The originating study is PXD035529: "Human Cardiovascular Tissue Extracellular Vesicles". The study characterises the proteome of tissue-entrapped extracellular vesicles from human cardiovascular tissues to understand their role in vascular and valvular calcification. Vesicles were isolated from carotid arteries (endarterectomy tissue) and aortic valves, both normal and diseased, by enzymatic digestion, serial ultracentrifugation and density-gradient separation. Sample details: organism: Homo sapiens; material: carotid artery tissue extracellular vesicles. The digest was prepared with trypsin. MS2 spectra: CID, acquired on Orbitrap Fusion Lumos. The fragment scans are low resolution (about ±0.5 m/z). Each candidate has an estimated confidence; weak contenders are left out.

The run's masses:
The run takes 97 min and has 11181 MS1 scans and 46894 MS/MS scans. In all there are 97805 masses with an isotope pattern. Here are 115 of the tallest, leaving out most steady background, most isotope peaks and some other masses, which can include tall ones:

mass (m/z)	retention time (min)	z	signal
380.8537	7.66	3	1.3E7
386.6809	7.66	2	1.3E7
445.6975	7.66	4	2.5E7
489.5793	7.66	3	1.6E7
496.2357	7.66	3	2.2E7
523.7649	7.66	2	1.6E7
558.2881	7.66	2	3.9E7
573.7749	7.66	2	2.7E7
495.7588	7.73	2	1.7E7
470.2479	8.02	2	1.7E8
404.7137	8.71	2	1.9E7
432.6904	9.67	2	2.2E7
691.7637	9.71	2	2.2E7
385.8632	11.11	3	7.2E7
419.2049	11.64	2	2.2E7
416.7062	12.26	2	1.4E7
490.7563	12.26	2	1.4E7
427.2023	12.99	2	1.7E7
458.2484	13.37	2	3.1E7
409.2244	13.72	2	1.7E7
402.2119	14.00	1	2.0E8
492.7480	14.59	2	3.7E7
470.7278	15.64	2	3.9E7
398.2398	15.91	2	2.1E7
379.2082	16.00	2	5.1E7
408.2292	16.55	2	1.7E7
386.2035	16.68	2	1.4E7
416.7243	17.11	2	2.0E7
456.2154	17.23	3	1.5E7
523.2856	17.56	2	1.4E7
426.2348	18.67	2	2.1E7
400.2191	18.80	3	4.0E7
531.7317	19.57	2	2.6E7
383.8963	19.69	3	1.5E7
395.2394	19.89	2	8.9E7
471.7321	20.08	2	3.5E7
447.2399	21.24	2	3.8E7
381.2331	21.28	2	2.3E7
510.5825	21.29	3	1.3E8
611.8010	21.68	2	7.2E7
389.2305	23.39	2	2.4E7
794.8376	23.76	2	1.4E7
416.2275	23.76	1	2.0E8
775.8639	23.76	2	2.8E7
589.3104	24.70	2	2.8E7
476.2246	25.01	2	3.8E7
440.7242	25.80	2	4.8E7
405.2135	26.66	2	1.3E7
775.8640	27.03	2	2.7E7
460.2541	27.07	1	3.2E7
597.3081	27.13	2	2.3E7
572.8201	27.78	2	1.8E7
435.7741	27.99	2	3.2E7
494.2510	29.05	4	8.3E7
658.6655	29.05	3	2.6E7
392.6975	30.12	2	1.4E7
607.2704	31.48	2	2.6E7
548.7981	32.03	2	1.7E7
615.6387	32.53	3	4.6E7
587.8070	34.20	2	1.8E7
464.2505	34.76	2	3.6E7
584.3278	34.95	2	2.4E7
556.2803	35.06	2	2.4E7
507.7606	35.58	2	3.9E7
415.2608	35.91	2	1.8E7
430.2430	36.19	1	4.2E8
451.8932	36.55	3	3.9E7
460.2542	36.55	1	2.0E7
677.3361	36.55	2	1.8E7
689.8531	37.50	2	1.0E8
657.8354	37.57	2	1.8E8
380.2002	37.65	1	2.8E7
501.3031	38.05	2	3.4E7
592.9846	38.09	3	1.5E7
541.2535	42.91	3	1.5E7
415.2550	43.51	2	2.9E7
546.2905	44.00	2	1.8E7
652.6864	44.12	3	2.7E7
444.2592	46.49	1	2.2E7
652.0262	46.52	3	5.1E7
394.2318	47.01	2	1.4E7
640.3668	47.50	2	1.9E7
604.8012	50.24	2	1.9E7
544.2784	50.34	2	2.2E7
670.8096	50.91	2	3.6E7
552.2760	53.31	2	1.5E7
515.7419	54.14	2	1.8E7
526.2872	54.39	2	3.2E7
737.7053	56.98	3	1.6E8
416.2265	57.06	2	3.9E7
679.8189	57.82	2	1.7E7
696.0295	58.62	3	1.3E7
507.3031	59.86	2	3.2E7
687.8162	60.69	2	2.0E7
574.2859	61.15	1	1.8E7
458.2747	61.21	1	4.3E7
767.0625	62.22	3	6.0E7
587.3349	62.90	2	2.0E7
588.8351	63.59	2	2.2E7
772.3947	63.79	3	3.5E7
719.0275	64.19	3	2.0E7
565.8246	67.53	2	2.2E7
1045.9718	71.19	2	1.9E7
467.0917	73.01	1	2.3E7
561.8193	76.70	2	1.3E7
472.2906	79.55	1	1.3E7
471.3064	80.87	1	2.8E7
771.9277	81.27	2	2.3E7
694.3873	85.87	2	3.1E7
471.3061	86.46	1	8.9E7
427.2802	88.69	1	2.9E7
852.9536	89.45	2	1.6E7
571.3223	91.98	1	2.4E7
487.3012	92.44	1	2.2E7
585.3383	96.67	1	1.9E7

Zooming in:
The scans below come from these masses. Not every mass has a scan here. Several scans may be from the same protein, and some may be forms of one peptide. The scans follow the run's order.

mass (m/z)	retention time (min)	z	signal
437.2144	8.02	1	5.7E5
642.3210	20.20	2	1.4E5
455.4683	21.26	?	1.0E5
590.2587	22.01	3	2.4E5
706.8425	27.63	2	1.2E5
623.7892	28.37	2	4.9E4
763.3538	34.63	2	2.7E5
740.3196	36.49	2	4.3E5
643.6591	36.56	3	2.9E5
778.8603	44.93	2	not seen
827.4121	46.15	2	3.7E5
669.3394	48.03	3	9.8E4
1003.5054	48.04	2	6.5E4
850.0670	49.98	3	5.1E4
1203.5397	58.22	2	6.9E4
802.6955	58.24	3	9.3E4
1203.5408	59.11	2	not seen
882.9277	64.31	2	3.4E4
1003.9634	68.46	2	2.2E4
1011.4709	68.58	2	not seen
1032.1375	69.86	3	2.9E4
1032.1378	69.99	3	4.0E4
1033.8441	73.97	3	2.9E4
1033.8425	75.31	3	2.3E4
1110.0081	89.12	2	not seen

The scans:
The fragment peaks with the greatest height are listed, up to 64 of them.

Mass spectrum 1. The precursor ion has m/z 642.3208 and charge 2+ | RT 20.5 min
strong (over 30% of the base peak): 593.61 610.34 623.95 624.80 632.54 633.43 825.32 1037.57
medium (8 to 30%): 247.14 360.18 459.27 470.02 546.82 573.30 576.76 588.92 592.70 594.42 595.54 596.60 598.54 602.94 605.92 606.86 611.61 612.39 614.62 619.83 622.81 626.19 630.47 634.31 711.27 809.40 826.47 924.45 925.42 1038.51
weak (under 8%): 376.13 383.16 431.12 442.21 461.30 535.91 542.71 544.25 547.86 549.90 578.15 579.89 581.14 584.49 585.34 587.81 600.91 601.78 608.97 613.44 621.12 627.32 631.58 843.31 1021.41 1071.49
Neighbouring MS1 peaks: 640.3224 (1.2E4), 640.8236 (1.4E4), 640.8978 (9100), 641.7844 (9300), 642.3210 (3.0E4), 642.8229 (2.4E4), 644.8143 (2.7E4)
Match: VM[+15.9949]LVNSM[+31.9898]NTVK
Confidence: good, 90%
Protein: Vinculin (VCL, P18206)
Peak assignments: 247.14 [b2], 360.18 [b3], 442.21 [b4-NH3], 459.27 [b4], 461.30 [y4], 573.30 [b5], 592.70 [y10^2], 633.43 [precursor-H2O^2], 711.27 [y6], 825.32 [y7], 826.47 [y7 M+1], 924.45 [y8], 925.42 [y8 M+1], 1021.41 [b9-NH3], 1037.57 [y9], 1038.51 [b9]

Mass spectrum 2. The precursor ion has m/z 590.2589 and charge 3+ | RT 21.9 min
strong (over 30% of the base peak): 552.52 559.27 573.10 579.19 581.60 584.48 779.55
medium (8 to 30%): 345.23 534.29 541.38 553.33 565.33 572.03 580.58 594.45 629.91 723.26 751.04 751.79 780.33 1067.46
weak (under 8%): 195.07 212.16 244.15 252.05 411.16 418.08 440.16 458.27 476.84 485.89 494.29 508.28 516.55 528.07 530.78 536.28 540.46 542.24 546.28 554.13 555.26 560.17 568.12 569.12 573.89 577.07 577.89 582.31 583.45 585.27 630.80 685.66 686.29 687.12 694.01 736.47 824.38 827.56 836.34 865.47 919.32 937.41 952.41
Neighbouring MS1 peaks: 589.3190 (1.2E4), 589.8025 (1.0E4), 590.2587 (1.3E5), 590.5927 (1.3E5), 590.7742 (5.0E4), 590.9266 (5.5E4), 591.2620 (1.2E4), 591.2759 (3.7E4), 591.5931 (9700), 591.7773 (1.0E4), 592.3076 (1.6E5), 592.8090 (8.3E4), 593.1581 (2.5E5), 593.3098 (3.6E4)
Match: NPGNQAAYEHFETM[+31.9898]K
Confidence: good, 85%
Protein: Vinculin (VCL, P18206)
Peak assignments: 195.07 [b2-NH3], 212.16 [b2], 252.05 [b3-NH3], 411.16 [y3], 494.29 [b5-NH3], 552.52 [y14^3], 565.33 [b6-NH3], 582.31 [b6], 583.45 [b6 M+1], 584.48 [precursor-H2O^3], 594.45 [y9^2], 629.91 [y10^2], 694.01 [y11^2], 751.04 [y12^2], 779.55 [y13^2], 824.38 [y6]

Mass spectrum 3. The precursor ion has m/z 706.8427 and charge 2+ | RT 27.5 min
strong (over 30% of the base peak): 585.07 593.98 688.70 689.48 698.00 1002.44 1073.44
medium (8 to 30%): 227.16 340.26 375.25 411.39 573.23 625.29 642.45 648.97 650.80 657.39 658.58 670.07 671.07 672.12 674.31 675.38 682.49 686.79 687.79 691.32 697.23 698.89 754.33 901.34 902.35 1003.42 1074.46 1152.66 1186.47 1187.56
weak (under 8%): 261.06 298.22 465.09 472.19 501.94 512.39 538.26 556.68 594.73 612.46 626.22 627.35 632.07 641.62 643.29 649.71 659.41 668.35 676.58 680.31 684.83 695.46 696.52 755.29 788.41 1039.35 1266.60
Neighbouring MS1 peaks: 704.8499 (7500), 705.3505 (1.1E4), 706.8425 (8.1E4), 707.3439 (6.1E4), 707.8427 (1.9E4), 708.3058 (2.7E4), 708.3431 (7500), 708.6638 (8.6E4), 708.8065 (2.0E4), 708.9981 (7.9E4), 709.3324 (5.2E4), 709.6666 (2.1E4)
Match: LLLATM[+15.9949]ESM[+31.9898]NGGK
Confidence: good, 90%
Protein: Aldehyde dehydrogenase 1A1 (ALDH1A1, P00352)
Peak assignments: 227.16 [b2], 261.06 [y3], 340.26 [b3], 375.25 [y4], 411.39 [b4], 501.94 [y9^2], 512.39 [b5], 538.26 [y5], 593.98 [y11^2], 625.29 [y6], 626.22 [y6 M+1], 659.41 [b6], 698.00 [precursor-H2O^2], 754.33 [y7], 755.29 [y7 M+1], 788.41 [b7], 901.34 [y8], 902.35 [y8 M+1], 1002.44 [y9], 1003.42 [y9 M+1], 1073.44 [y10], 1074.46 [y10 M+1], 1152.66 [b10], 1186.47 [y11], 1187.56 [y11 M+1], 1266.60 [b12]

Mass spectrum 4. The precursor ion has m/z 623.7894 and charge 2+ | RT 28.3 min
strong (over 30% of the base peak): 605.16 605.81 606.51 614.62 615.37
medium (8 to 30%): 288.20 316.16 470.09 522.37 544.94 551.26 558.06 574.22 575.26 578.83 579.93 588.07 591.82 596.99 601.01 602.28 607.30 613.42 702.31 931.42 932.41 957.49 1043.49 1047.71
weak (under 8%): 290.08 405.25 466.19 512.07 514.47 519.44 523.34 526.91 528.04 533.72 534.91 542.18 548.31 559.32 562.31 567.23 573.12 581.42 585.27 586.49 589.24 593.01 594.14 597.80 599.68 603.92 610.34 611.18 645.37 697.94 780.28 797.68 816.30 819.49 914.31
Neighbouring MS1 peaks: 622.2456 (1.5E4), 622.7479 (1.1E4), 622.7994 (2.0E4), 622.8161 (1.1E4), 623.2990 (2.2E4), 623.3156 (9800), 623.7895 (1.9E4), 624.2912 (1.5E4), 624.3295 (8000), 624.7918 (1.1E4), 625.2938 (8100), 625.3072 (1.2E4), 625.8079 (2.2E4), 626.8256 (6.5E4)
Match: W[+15.9949]IDNPTVDDR
Confidence: fair, 70%
Protein: Vinculin (VCL, P18206), if the peptide is right
Peak assignments: 288.20 [a2], 290.08 [y2], 316.16 [b2], 405.25 [y3], 466.19 [y8^2], 605.16 [y5], 614.62 [precursor-H2O^2], 702.31 [y6], 816.30 [y7], 914.31 [y8-NH3], 931.42 [y8], 932.41 [y8 M+1], 957.49 [b8]

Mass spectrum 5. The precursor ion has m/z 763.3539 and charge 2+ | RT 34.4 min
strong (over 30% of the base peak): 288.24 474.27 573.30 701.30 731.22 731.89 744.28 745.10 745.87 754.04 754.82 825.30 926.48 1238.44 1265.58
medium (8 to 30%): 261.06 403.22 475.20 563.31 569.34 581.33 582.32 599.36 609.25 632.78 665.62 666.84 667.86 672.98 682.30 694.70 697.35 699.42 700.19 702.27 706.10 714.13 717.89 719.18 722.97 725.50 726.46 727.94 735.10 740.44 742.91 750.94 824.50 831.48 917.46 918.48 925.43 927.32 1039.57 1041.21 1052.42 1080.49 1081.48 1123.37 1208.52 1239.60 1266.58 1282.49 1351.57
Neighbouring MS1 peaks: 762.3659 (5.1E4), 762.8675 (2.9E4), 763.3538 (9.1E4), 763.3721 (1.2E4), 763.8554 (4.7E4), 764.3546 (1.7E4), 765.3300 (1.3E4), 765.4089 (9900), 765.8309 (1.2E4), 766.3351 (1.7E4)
Match: M[+15.9949]LGQM[+31.9898]TDQVADLR
Confidence: good, 90%
Protein: Vinculin (VCL, P18206)
Peak assignments: 261.06 [b2], 288.24 [y2], 403.22 [y3], 474.27 [y4], 475.20 [y4 M+1], 573.30 [y5], 581.33 [a5], 609.25 [b5], 682.30 [a6], 701.30 [y6], 702.27 [y6 M+1], 754.04 [precursor-H2O^2], 825.30 [b7], 917.46 [y8], 1052.42 [b9], 1080.49 [y9], 1081.48 [y9 M+1], 1123.37 [b10], 1208.52 [y10], 1238.44 [b11], 1239.60 [b11 M+1], 1265.58 [y11], 1266.58 [y11 M+1], 1351.57 [b12]

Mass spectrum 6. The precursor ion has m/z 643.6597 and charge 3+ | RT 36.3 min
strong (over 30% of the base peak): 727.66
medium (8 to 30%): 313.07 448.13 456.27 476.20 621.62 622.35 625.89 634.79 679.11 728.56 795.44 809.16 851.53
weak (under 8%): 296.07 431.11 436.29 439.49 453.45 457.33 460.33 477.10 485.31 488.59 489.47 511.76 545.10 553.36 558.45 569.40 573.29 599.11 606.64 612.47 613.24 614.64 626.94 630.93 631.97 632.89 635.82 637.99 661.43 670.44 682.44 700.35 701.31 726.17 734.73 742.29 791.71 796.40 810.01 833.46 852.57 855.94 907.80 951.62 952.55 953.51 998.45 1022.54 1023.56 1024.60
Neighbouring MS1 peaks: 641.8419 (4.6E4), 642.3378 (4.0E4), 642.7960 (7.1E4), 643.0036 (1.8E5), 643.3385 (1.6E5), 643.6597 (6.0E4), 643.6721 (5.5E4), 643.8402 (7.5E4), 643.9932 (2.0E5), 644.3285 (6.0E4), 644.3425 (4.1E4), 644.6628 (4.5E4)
Match: not identified

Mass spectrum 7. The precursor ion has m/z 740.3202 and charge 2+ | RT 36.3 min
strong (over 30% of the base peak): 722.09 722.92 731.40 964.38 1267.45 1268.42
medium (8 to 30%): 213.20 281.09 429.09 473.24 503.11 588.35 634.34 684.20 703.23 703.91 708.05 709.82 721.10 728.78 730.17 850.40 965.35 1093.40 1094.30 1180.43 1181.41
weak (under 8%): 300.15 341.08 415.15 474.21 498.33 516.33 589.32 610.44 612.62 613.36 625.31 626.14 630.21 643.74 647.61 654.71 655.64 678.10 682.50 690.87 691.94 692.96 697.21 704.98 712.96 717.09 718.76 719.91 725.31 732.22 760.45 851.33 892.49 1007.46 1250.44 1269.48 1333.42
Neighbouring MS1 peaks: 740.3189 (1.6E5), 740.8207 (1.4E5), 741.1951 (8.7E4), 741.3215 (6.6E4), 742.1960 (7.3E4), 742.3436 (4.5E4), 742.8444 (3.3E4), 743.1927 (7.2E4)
Match: LVSSENFDDYM[+31.9898]K
Confidence: good, 90%
Protein: Fatty acid-binding protein, adipocyte (FABP4, P15090) (or a close relative)
Peak assignments: 213.20 [b2], 300.15 [b3], 473.24 [y3], 474.21 [y3 M+1], 498.33 [b5-H2O], 516.33 [b5], 588.35 [y4], 589.32 [y4 M+1], 613.36 [b6-NH3], 630.21 [b6], 634.34 [y10^2], 684.20 [y11^2], 703.23 [y5], 731.40 [precursor-H2O^2], 760.45 [b7-NH3], 850.40 [y6], 851.33 [y6 M+1], 892.49 [b8], 964.38 [y7], 965.35 [y7 M+1], 1007.46 [b9], 1093.40 [y8], 1094.30 [y8 M+1], 1180.43 [y9], 1181.41 [y9 M+1], 1250.44 [y10-NH3], 1267.45 [y10], 1268.42 [y10 M+1], 1333.42 [b11]

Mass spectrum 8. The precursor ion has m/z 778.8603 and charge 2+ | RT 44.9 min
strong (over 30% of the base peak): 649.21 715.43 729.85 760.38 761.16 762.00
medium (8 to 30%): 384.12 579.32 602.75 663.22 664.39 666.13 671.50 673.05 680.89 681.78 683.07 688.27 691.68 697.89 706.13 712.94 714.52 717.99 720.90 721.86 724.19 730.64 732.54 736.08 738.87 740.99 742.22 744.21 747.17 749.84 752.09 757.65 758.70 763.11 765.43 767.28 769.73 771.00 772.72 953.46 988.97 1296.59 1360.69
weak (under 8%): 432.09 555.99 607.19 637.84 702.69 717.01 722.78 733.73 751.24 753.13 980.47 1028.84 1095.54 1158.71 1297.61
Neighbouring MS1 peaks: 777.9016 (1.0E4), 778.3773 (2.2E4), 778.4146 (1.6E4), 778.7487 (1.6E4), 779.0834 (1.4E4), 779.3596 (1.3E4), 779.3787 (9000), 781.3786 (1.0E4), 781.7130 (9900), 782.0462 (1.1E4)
Match: VPDSTYEM[+31.9898]IGGLDK
Confidence: speculative, 30%
Protein: 26S proteasome regulatory subunit 8 (PSMC5, P62195), if the peptide is right
Peak assignments: 432.09 [y4], 663.22 [b6], 680.89 [y12^2], 765.43 [y7], 769.73 [precursor-H2O^2], 1158.71 [y10], 1360.69 [y12]

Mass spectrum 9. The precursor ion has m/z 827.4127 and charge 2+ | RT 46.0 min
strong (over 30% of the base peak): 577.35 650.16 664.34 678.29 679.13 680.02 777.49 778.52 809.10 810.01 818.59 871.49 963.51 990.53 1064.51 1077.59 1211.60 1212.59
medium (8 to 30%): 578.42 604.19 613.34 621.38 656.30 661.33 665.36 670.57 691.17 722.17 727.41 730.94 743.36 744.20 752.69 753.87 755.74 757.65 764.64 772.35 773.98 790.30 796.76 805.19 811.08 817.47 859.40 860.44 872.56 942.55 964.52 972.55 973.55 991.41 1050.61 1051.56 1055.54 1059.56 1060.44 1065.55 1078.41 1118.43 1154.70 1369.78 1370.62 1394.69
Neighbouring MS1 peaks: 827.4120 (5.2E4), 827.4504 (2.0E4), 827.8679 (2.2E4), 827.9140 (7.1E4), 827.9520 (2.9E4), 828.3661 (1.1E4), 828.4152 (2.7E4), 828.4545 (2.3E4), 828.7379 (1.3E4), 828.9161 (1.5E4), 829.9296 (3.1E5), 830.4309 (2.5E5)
Match: VTNGAFTGEISPGM[+31.9898]IK
Confidence: good, 85%
Protein: Triosephosphate isomerase (TPI1, P60174)
Peak assignments: 577.35 [y5], 578.42 [y5 M+1], 664.34 [y6], 665.36 [y6 M+1], 670.57 [y13^2], 727.41 [y14^2], 777.49 [y7], 818.59 [precursor-H2O^2], 859.40 [b9-H2O], 963.51 [y9], 964.52 [y9 M+1], 972.55 [b10-H2O], 973.55 [b10-NH3], 990.53 [b10], 991.41 [b10 M+1], 1059.56 [b11-H2O], 1060.44 [b11-H2O M+1], 1064.51 [y10], 1065.55 [y10 M+1], 1077.59 [b11], 1078.41 [b11 M+1], 1211.60 [y11], 1212.59 [y11 M+1], 1394.69 [b14]

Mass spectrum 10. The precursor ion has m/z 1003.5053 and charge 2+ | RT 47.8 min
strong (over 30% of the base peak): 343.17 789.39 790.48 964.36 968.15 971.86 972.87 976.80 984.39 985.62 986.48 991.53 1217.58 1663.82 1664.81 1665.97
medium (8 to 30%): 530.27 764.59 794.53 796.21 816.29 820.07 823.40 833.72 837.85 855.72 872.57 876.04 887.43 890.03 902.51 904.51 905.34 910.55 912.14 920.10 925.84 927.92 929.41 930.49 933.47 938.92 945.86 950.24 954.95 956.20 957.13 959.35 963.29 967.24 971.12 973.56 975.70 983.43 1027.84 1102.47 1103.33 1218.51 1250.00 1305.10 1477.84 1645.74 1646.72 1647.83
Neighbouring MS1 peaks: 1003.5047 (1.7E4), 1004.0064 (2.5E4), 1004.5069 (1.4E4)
Match: LVQAAQM[+31.9898]LQSDPYSVPAR
Confidence: tentative, 40%
Protein: Vinculin (VCL, P18206), if the peptide is right
Peak assignments: 343.17 [y3], 789.39 [y7], 833.72 [y15^2], 887.43 [b8 or y8-NH3], 904.51 [y8], 905.34 [y8 M+1], 991.53 [y9], 1102.47 [b10 or y10-NH3], 1217.58 [b11], 1218.51 [b11 M+1], 1477.84 [b13], 1645.74 [b15-H2O], 1646.72 [b15-H2O M+1], 1663.82 [b15], 1664.81 [b15 M+1]

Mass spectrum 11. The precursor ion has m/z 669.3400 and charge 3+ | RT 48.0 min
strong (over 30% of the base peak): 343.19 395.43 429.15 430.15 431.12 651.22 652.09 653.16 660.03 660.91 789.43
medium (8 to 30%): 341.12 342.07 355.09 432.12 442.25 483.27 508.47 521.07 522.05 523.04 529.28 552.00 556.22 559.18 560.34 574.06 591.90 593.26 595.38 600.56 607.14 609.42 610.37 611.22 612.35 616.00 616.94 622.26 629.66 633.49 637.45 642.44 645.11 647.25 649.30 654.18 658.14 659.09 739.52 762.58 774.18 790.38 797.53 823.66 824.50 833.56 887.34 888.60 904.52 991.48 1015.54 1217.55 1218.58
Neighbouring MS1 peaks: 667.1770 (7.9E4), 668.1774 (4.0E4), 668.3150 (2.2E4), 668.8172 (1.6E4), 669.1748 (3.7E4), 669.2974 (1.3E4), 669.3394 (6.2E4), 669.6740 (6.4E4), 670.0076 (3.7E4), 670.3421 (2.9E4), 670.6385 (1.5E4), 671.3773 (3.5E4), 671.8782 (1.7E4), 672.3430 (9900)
Match: LVQAAQM[+31.9898]LQSDPYSVPAR
Confidence: good, 90%
Protein: Vinculin (VCL, P18206)
Peak assignments: 341.12 [b3], 343.19 [y3], 395.43 [y7^2], 442.25 [y4], 483.27 [b5], 508.47 [b9^2], 529.28 [y5], 552.00 [b10^2], 560.34 [y10^2], 609.42 [b11^2], 739.52 [b13^2], 762.58 [y13^2], 789.43 [y7], 790.38 [y7 M+1], 833.56 [y15^2], 904.52 [y8], 991.48 [y9], 1015.54 [b9], 1217.55 [b11], 1218.58 [b11 M+1]

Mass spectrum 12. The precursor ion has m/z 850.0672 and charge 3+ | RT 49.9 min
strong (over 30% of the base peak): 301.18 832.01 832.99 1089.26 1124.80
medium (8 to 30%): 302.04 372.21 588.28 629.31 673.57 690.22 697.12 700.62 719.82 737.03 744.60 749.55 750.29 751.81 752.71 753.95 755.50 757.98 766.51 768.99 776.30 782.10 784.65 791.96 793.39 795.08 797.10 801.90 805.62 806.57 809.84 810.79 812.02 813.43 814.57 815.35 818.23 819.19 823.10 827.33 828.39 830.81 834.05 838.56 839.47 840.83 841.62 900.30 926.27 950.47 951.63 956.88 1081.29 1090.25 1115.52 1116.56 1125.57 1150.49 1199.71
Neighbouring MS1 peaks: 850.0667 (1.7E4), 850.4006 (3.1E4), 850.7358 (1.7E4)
Match: EEM[+31.9898]SQLTGQNSGDVNVEINVAPGK
Confidence: speculative, 35%
Protein: Keratin, type I cytoskeletal 9 (KRT9, P35527) (or a close relative), a common contaminant, if the peptide is right
Peak assignments: 301.18 [y3], 372.21 [y4], 750.29 [b6], 812.02 [b15^2 or y16-H2O^2], 827.33 [y8], 1089.26 [b20^2], 1115.52 [b21-H2O^2], 1124.80 [b21^2], 1150.49 [b10]

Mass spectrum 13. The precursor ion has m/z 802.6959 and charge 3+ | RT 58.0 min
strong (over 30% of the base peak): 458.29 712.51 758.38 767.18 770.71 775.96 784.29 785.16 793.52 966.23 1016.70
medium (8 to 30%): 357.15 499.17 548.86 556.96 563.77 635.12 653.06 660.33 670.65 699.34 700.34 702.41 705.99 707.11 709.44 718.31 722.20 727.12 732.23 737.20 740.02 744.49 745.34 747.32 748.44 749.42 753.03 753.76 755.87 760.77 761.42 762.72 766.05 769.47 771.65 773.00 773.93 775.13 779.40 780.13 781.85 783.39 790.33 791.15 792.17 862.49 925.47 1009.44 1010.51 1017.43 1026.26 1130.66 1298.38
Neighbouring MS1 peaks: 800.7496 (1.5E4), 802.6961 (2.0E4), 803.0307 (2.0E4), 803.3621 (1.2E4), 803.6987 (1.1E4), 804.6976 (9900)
Match: M[+15.9949]QEAM[+31.9898]TQEVSDVFSDTTTPIK
Confidence: good, 85%
Protein: Vinculin (VCL, P18206)
Peak assignments: 357.15 [y3], 458.29 [y4], 660.33 [y6], 699.34 [b12^2], 722.20 [b6-H2O], 740.02 [b6], 773.00 [b13^2], 862.49 [y8], 966.23 [y17^2], 1009.44 [y9], 1016.70 [b18-H2O^2], 1130.66 [b20^2], 1298.38 [b11]

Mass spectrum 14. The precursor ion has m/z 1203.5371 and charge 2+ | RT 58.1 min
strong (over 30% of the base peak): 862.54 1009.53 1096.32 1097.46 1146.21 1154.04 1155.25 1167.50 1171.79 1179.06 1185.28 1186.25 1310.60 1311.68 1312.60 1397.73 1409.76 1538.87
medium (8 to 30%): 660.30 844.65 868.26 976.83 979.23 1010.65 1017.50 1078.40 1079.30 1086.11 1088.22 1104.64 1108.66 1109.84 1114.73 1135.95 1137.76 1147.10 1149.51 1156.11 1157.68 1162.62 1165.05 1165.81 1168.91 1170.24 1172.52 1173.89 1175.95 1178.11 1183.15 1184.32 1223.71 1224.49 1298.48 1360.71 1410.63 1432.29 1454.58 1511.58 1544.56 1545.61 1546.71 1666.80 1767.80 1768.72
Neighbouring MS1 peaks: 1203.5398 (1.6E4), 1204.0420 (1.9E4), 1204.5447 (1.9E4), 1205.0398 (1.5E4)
Same neutral mass as scan 13, in a different charge state and at about the same time. A modification may sit on another residue here, which would move the fragments between the two sites. Recurring here: that scan's b11, y6, y8 and y9.
Match: M[+31.9898]QEAM[+15.9949]TQEVSDVFSDTTTPIK
Confidence: good, 85%
Protein: Vinculin (VCL, P18206)
Peak assignments: 660.30 [y6], 862.54 [y8], 868.26 [b7], 1009.53 [y9], 1010.65 [y9 M+1], 1078.40 [b9-H2O], 1079.30 [b9-NH3], 1096.32 [b9], 1108.66 [y10], 1109.84 [y10 M+1], 1223.71 [y11], 1298.48 [b11], 1310.60 [y12], 1311.68 [y12 M+1], 1397.73 [b12], 1409.76 [y13], 1410.63 [y13 M+1], 1538.87 [y14], 1544.56 [b13], 1545.61 [b13 M+1], 1666.80 [y15], 1767.80 [y16]

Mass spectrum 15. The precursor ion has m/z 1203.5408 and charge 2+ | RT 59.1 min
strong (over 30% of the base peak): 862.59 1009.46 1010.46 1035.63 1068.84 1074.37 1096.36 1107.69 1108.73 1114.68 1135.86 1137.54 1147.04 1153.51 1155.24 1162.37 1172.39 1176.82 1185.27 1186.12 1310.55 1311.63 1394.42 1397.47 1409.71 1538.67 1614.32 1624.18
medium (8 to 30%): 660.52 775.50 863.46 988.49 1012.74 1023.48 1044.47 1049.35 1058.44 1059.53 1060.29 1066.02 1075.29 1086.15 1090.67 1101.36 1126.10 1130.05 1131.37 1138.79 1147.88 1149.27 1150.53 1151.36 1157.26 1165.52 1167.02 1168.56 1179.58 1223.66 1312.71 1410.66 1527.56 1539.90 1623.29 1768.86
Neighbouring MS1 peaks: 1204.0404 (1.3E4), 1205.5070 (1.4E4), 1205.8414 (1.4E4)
Same precursor as scan 14. A modification may sit on another residue here, which would move the fragments between the two sites. The peaks in common include scan 14's b12, y8, y9, y10, y11, y12, y13 and y14.
Match: M[+15.9949]QEAM[+31.9898]TQEVSDVFSDTTTPIK
Confidence: good, 85%
Protein: Vinculin (VCL, P18206)
Peak assignments: 775.50 [y7], 862.59 [y8], 863.46 [y8 M+1], 1009.46 [y9], 1066.02 [y19^2], 1096.36 [b9], 1108.73 [y10], 1130.05 [y20^2], 1223.66 [y11], 1310.55 [y12], 1311.63 [y12 M+1], 1397.47 [b12], 1409.71 [y13], 1410.66 [y13 M+1], 1527.56 [b13-NH3], 1538.67 [y14]

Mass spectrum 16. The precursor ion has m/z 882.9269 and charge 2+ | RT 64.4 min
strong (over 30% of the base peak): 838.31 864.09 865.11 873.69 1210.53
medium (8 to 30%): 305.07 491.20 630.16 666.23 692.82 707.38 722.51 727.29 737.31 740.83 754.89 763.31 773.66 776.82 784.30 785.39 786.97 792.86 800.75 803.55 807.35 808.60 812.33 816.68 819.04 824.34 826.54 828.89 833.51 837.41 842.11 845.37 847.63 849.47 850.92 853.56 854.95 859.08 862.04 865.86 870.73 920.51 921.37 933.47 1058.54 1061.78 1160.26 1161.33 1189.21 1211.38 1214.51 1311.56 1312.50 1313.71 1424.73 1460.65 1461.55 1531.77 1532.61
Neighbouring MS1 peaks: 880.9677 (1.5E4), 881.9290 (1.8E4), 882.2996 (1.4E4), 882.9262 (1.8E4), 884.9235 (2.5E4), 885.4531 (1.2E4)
Match: VLQLTSW[+15.9949]DEDAWASK
Confidence: fair, 70%
Protein: Vinculin (VCL, P18206), if the peptide is right
Peak assignments: 305.07 [y3], 491.20 [y4], 776.82 [y13^2], 826.54 [b7-H2O], 833.51 [y14^2], 873.69 [precursor-H2O^2], 921.37 [y8], 1210.53 [y10], 1211.38 [y10 M+1], 1311.56 [y11], 1424.73 [y12], 1460.65 [b12], 1461.55 [b12 M+1], 1531.77 [b13], 1532.61 [b13 M+1]

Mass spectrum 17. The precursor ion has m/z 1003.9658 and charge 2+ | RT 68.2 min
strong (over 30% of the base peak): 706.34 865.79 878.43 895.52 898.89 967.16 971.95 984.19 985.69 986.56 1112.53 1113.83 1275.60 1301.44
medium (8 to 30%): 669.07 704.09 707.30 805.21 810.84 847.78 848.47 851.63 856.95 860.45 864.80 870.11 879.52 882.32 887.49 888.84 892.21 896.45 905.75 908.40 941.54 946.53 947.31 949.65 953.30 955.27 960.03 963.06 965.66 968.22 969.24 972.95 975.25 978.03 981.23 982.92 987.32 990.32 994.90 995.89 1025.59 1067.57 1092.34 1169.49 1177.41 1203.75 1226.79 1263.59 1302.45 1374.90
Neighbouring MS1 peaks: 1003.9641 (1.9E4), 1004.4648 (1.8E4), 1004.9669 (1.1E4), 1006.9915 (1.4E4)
Match: LNEM[+31.9898]IVYSFGDPSNNFK
Confidence: speculative, 35%
Protein: Clostripain (cloSI, P09870, Hathewaya histolytica), if the peptide is right
Peak assignments: 706.34 [y6], 707.30 [y6 M+1], 860.45 [y8-H2O], 878.43 [y8], 879.52 [y8 M+1], 895.52 [b7], 896.45 [b7 M+1], 994.90 [precursor-H2O^2], 1025.59 [y9], 1112.53 [y10], 1169.49 [b10-NH3], 1275.60 [y11], 1301.44 [b11], 1302.45 [b11 M+1]

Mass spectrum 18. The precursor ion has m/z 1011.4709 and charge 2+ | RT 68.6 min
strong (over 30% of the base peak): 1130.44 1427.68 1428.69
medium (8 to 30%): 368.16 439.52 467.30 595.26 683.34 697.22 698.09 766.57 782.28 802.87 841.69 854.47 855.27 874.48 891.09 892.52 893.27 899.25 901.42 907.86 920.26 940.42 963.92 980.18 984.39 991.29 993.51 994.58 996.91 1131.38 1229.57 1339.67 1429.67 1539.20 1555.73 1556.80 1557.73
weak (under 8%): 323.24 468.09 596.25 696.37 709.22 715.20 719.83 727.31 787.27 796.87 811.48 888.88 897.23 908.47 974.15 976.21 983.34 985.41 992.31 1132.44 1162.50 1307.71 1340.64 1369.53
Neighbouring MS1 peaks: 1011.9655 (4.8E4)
Match: GYFVQPTVFSNVTDEM[+31.9898]R
Confidence: fair, 80%
Protein: Aldehyde dehydrogenase 1A1 (ALDH1A1, P00352), if the peptide is right
Peak assignments: 368.16 [b3], 467.30 [b4 or y3], 595.26 [b5], 596.25 [b5 M+1], 683.34 [y5], 782.28 [y6], 874.48 [b8-H2O], 892.52 [b8], 901.42 [y15^2], 974.15 [y16-H2O^2], 1130.44 [y9], 1131.38 [y9 M+1], 1229.57 [y10], 1339.67 [b12], 1340.64 [b12 M+1], 1427.68 [y12], 1428.69 [y12 M+1], 1555.73 [y13 or b14]

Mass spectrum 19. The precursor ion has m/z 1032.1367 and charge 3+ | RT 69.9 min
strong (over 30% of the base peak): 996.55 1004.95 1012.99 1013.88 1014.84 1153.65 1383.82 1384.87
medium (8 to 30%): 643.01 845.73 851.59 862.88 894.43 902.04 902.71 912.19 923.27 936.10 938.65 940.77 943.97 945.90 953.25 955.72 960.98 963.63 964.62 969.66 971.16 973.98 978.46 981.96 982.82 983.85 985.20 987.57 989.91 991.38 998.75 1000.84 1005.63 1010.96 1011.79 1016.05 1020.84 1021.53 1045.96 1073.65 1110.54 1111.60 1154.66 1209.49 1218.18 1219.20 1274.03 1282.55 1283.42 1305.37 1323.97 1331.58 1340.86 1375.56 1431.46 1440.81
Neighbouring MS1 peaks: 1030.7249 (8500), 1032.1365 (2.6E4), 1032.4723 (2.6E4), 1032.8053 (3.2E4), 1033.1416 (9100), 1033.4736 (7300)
Match: TNISDEESEQATEM[+31.9898]LVHNAQNLM[+15.9949]QSVK
Confidence: speculative, 35%
Protein: Vinculin (VCL, P18206), if the peptide is right
Peak assignments: 945.90 [y16^2], 963.63 [y8], 973.98 [b17^2], 1153.65 [y20^2], 1218.18 [y21^2], 1282.55 [y22^2], 1383.82 [y24^2]

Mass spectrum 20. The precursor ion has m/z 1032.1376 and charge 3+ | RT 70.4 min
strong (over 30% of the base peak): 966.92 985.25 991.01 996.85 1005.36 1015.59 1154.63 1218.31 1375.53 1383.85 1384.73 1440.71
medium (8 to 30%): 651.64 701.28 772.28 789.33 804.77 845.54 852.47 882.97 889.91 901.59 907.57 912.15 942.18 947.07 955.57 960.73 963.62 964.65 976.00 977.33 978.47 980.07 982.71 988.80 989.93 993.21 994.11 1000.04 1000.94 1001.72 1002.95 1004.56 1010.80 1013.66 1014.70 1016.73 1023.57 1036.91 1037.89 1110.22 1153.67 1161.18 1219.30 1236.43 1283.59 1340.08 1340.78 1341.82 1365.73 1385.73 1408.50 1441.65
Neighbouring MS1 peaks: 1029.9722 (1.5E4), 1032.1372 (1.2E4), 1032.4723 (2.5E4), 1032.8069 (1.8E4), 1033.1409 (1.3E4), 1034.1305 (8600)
Match: TNISDEESEQATEM[+15.9949]LVHNAQNLM[+31.9898]QSVK
Confidence: speculative, 25%
Protein: Vinculin (VCL, P18206), if the peptide is right
Peak assignments: 772.28 [b7-NH3], 789.33 [b7], 1005.36 [b9], 1110.22 [y19^2], 1153.67 [y20^2], 1218.31 [y21^2], 1236.43 [b22^2], 1283.59 [y11-H2O], 1340.08 [y23^2], 1383.85 [y24^2]

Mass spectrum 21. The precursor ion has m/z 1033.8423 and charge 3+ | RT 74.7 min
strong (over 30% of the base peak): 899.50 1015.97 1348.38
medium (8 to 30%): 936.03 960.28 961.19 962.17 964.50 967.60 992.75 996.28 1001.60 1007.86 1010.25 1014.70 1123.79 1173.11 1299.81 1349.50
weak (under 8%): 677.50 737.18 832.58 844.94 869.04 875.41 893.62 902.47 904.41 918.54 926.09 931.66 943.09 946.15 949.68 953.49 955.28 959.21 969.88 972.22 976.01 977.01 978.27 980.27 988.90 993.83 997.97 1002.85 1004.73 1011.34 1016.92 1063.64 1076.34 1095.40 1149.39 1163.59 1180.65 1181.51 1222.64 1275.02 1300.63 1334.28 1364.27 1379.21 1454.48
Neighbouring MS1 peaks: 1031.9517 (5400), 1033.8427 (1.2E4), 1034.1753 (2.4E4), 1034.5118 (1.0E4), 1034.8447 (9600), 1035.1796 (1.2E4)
Match: EAGFPPGVVNIVPGYGPTAGAAISSHM[+31.9898]DIDK
Confidence: speculative, 35%
Protein: Aldehyde dehydrogenase 1A1 (ALDH1A1, P00352), if the peptide is right
Peak assignments: 899.50 [y27^3], 960.28 [y19^2], 964.50 [y8], 967.60 [b21-H2O^2 or y29^3], 1010.25 [y20^2], 1063.64 [b11-H2O], 1123.79 [y22^2], 1173.11 [y23^2], 1180.65 [b12], 1181.51 [b12 M+1], 1222.64 [y24^2], 1299.81 [y26^2], 1348.38 [y27^2]

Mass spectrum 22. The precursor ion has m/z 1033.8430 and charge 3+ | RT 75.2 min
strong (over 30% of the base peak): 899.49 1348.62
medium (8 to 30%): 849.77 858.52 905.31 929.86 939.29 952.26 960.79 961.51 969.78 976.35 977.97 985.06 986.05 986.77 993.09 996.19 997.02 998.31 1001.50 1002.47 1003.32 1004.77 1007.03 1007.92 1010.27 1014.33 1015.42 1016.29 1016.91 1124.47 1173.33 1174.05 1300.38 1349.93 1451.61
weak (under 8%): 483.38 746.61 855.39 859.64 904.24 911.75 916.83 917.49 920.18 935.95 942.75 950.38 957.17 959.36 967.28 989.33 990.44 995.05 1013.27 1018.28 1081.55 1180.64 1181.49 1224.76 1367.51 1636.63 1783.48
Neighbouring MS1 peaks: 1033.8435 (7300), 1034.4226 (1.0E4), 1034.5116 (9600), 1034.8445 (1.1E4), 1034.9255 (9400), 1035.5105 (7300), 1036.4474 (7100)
Match: EAGFPPGVVNIVPGYGPTAGAAISSHM[+31.9898]DIDK
Confidence: speculative, 30%
Protein: Aldehyde dehydrogenase 1A1 (ALDH1A1, P00352), if the peptide is right
Peak assignments: 899.49 [y27^3], 950.38 [b10-H2O], 960.79 [y19^2], 976.35 [b21^2], 1010.27 [y20^2], 1081.55 [b11], 1173.33 [y23^2], 1180.64 [b12], 1181.49 [b12 M+1], 1348.62 [y27^2]

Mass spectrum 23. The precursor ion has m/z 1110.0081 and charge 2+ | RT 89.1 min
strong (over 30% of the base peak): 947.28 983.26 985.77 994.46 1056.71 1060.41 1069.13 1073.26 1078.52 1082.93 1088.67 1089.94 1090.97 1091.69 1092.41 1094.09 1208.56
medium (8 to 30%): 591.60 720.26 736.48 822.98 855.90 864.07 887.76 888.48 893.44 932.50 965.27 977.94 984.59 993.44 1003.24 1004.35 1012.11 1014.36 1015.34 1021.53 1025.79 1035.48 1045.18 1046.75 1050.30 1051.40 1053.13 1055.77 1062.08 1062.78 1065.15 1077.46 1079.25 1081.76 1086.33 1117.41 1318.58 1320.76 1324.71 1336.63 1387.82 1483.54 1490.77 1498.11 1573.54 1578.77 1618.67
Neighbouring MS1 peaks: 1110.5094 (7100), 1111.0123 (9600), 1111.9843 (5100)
Match: no confident match

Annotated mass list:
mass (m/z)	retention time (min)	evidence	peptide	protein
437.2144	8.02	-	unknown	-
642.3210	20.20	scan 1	VM[+15.9949]LVNSM[+31.9898]NTVK	VCL
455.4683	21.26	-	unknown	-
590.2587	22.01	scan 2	NPGNQAAYEHFETM[+31.9898]K	VCL
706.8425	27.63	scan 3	LLLATM[+15.9949]ESM[+31.9898]NGGK	ALDH1A1
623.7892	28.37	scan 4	W[+15.9949]IDNPTVDDR (uncertain)	VCL, if the peptide is right
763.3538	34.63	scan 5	M[+15.9949]LGQM[+31.9898]TDQVADLR	VCL
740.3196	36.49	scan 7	LVSSENFDDYM[+31.9898]K	FABP4 (or a close relative)
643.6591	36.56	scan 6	unknown	-
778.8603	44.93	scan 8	VPDSTYEM[+31.9898]IGGLDK (only a guess)	PSMC5, if the peptide is right
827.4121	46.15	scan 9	VTNGAFTGEISPGM[+31.9898]IK	TPI1
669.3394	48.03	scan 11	LVQAAQM[+31.9898]LQSDPYSVPAR	VCL
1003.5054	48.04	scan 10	LVQAAQM[+31.9898]LQSDPYSVPAR (only a guess)	VCL, if the peptide is right
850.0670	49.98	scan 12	EEM[+31.9898]SQLTGQNSGDVNVEINVAPGK (only a guess)	KRT9 (or a close relative), a contaminant, if the peptide is right
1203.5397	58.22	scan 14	M[+31.9898]QEAM[+15.9949]TQEVSDVFSDTTTPIK	VCL
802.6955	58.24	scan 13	M[+15.9949]QEAM[+31.9898]TQEVSDVFSDTTTPIK	VCL
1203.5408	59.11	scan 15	M[+15.9949]QEAM[+31.9898]TQEVSDVFSDTTTPIK	VCL
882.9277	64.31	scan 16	VLQLTSW[+15.9949]DEDAWASK (uncertain)	VCL, if the peptide is right
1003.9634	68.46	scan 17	LNEM[+31.9898]IVYSFGDPSNNFK (only a guess)	cloSI, if the peptide is right
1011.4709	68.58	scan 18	GYFVQPTVFSNVTDEM[+31.9898]R (uncertain)	ALDH1A1, if the peptide is right
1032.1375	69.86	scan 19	TNISDEESEQATEM[+31.9898]LVHNAQNLM[+15.9949]QSVK (only a guess)	VCL, if the peptide is right
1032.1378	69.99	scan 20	TNISDEESEQATEM[+15.9949]LVHNAQNLM[+31.9898]QSVK (only a guess)	VCL, if the peptide is right
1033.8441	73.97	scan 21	EAGFPPGVVNIVPGYGPTAGAAISSHM[+31.9898]DIDK (only a guess)	ALDH1A1, if the peptide is right
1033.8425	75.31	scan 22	EAGFPPGVVNIVPGYGPTAGAAISSHM[+31.9898]DIDK (only a guess)	ALDH1A1, if the peptide is right
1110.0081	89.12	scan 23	unknown	-

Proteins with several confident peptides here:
- Scans 1, 2, 5, 11, 13, 14 and 15: 5 peptides of Vinculin (VCL, P18206). These scans cover residues 88-105, 189-199, 327-339, 587-607 and 685-699 of its 1134 residues. Scans 4, 10, 16, 19 and 20 may belong here too.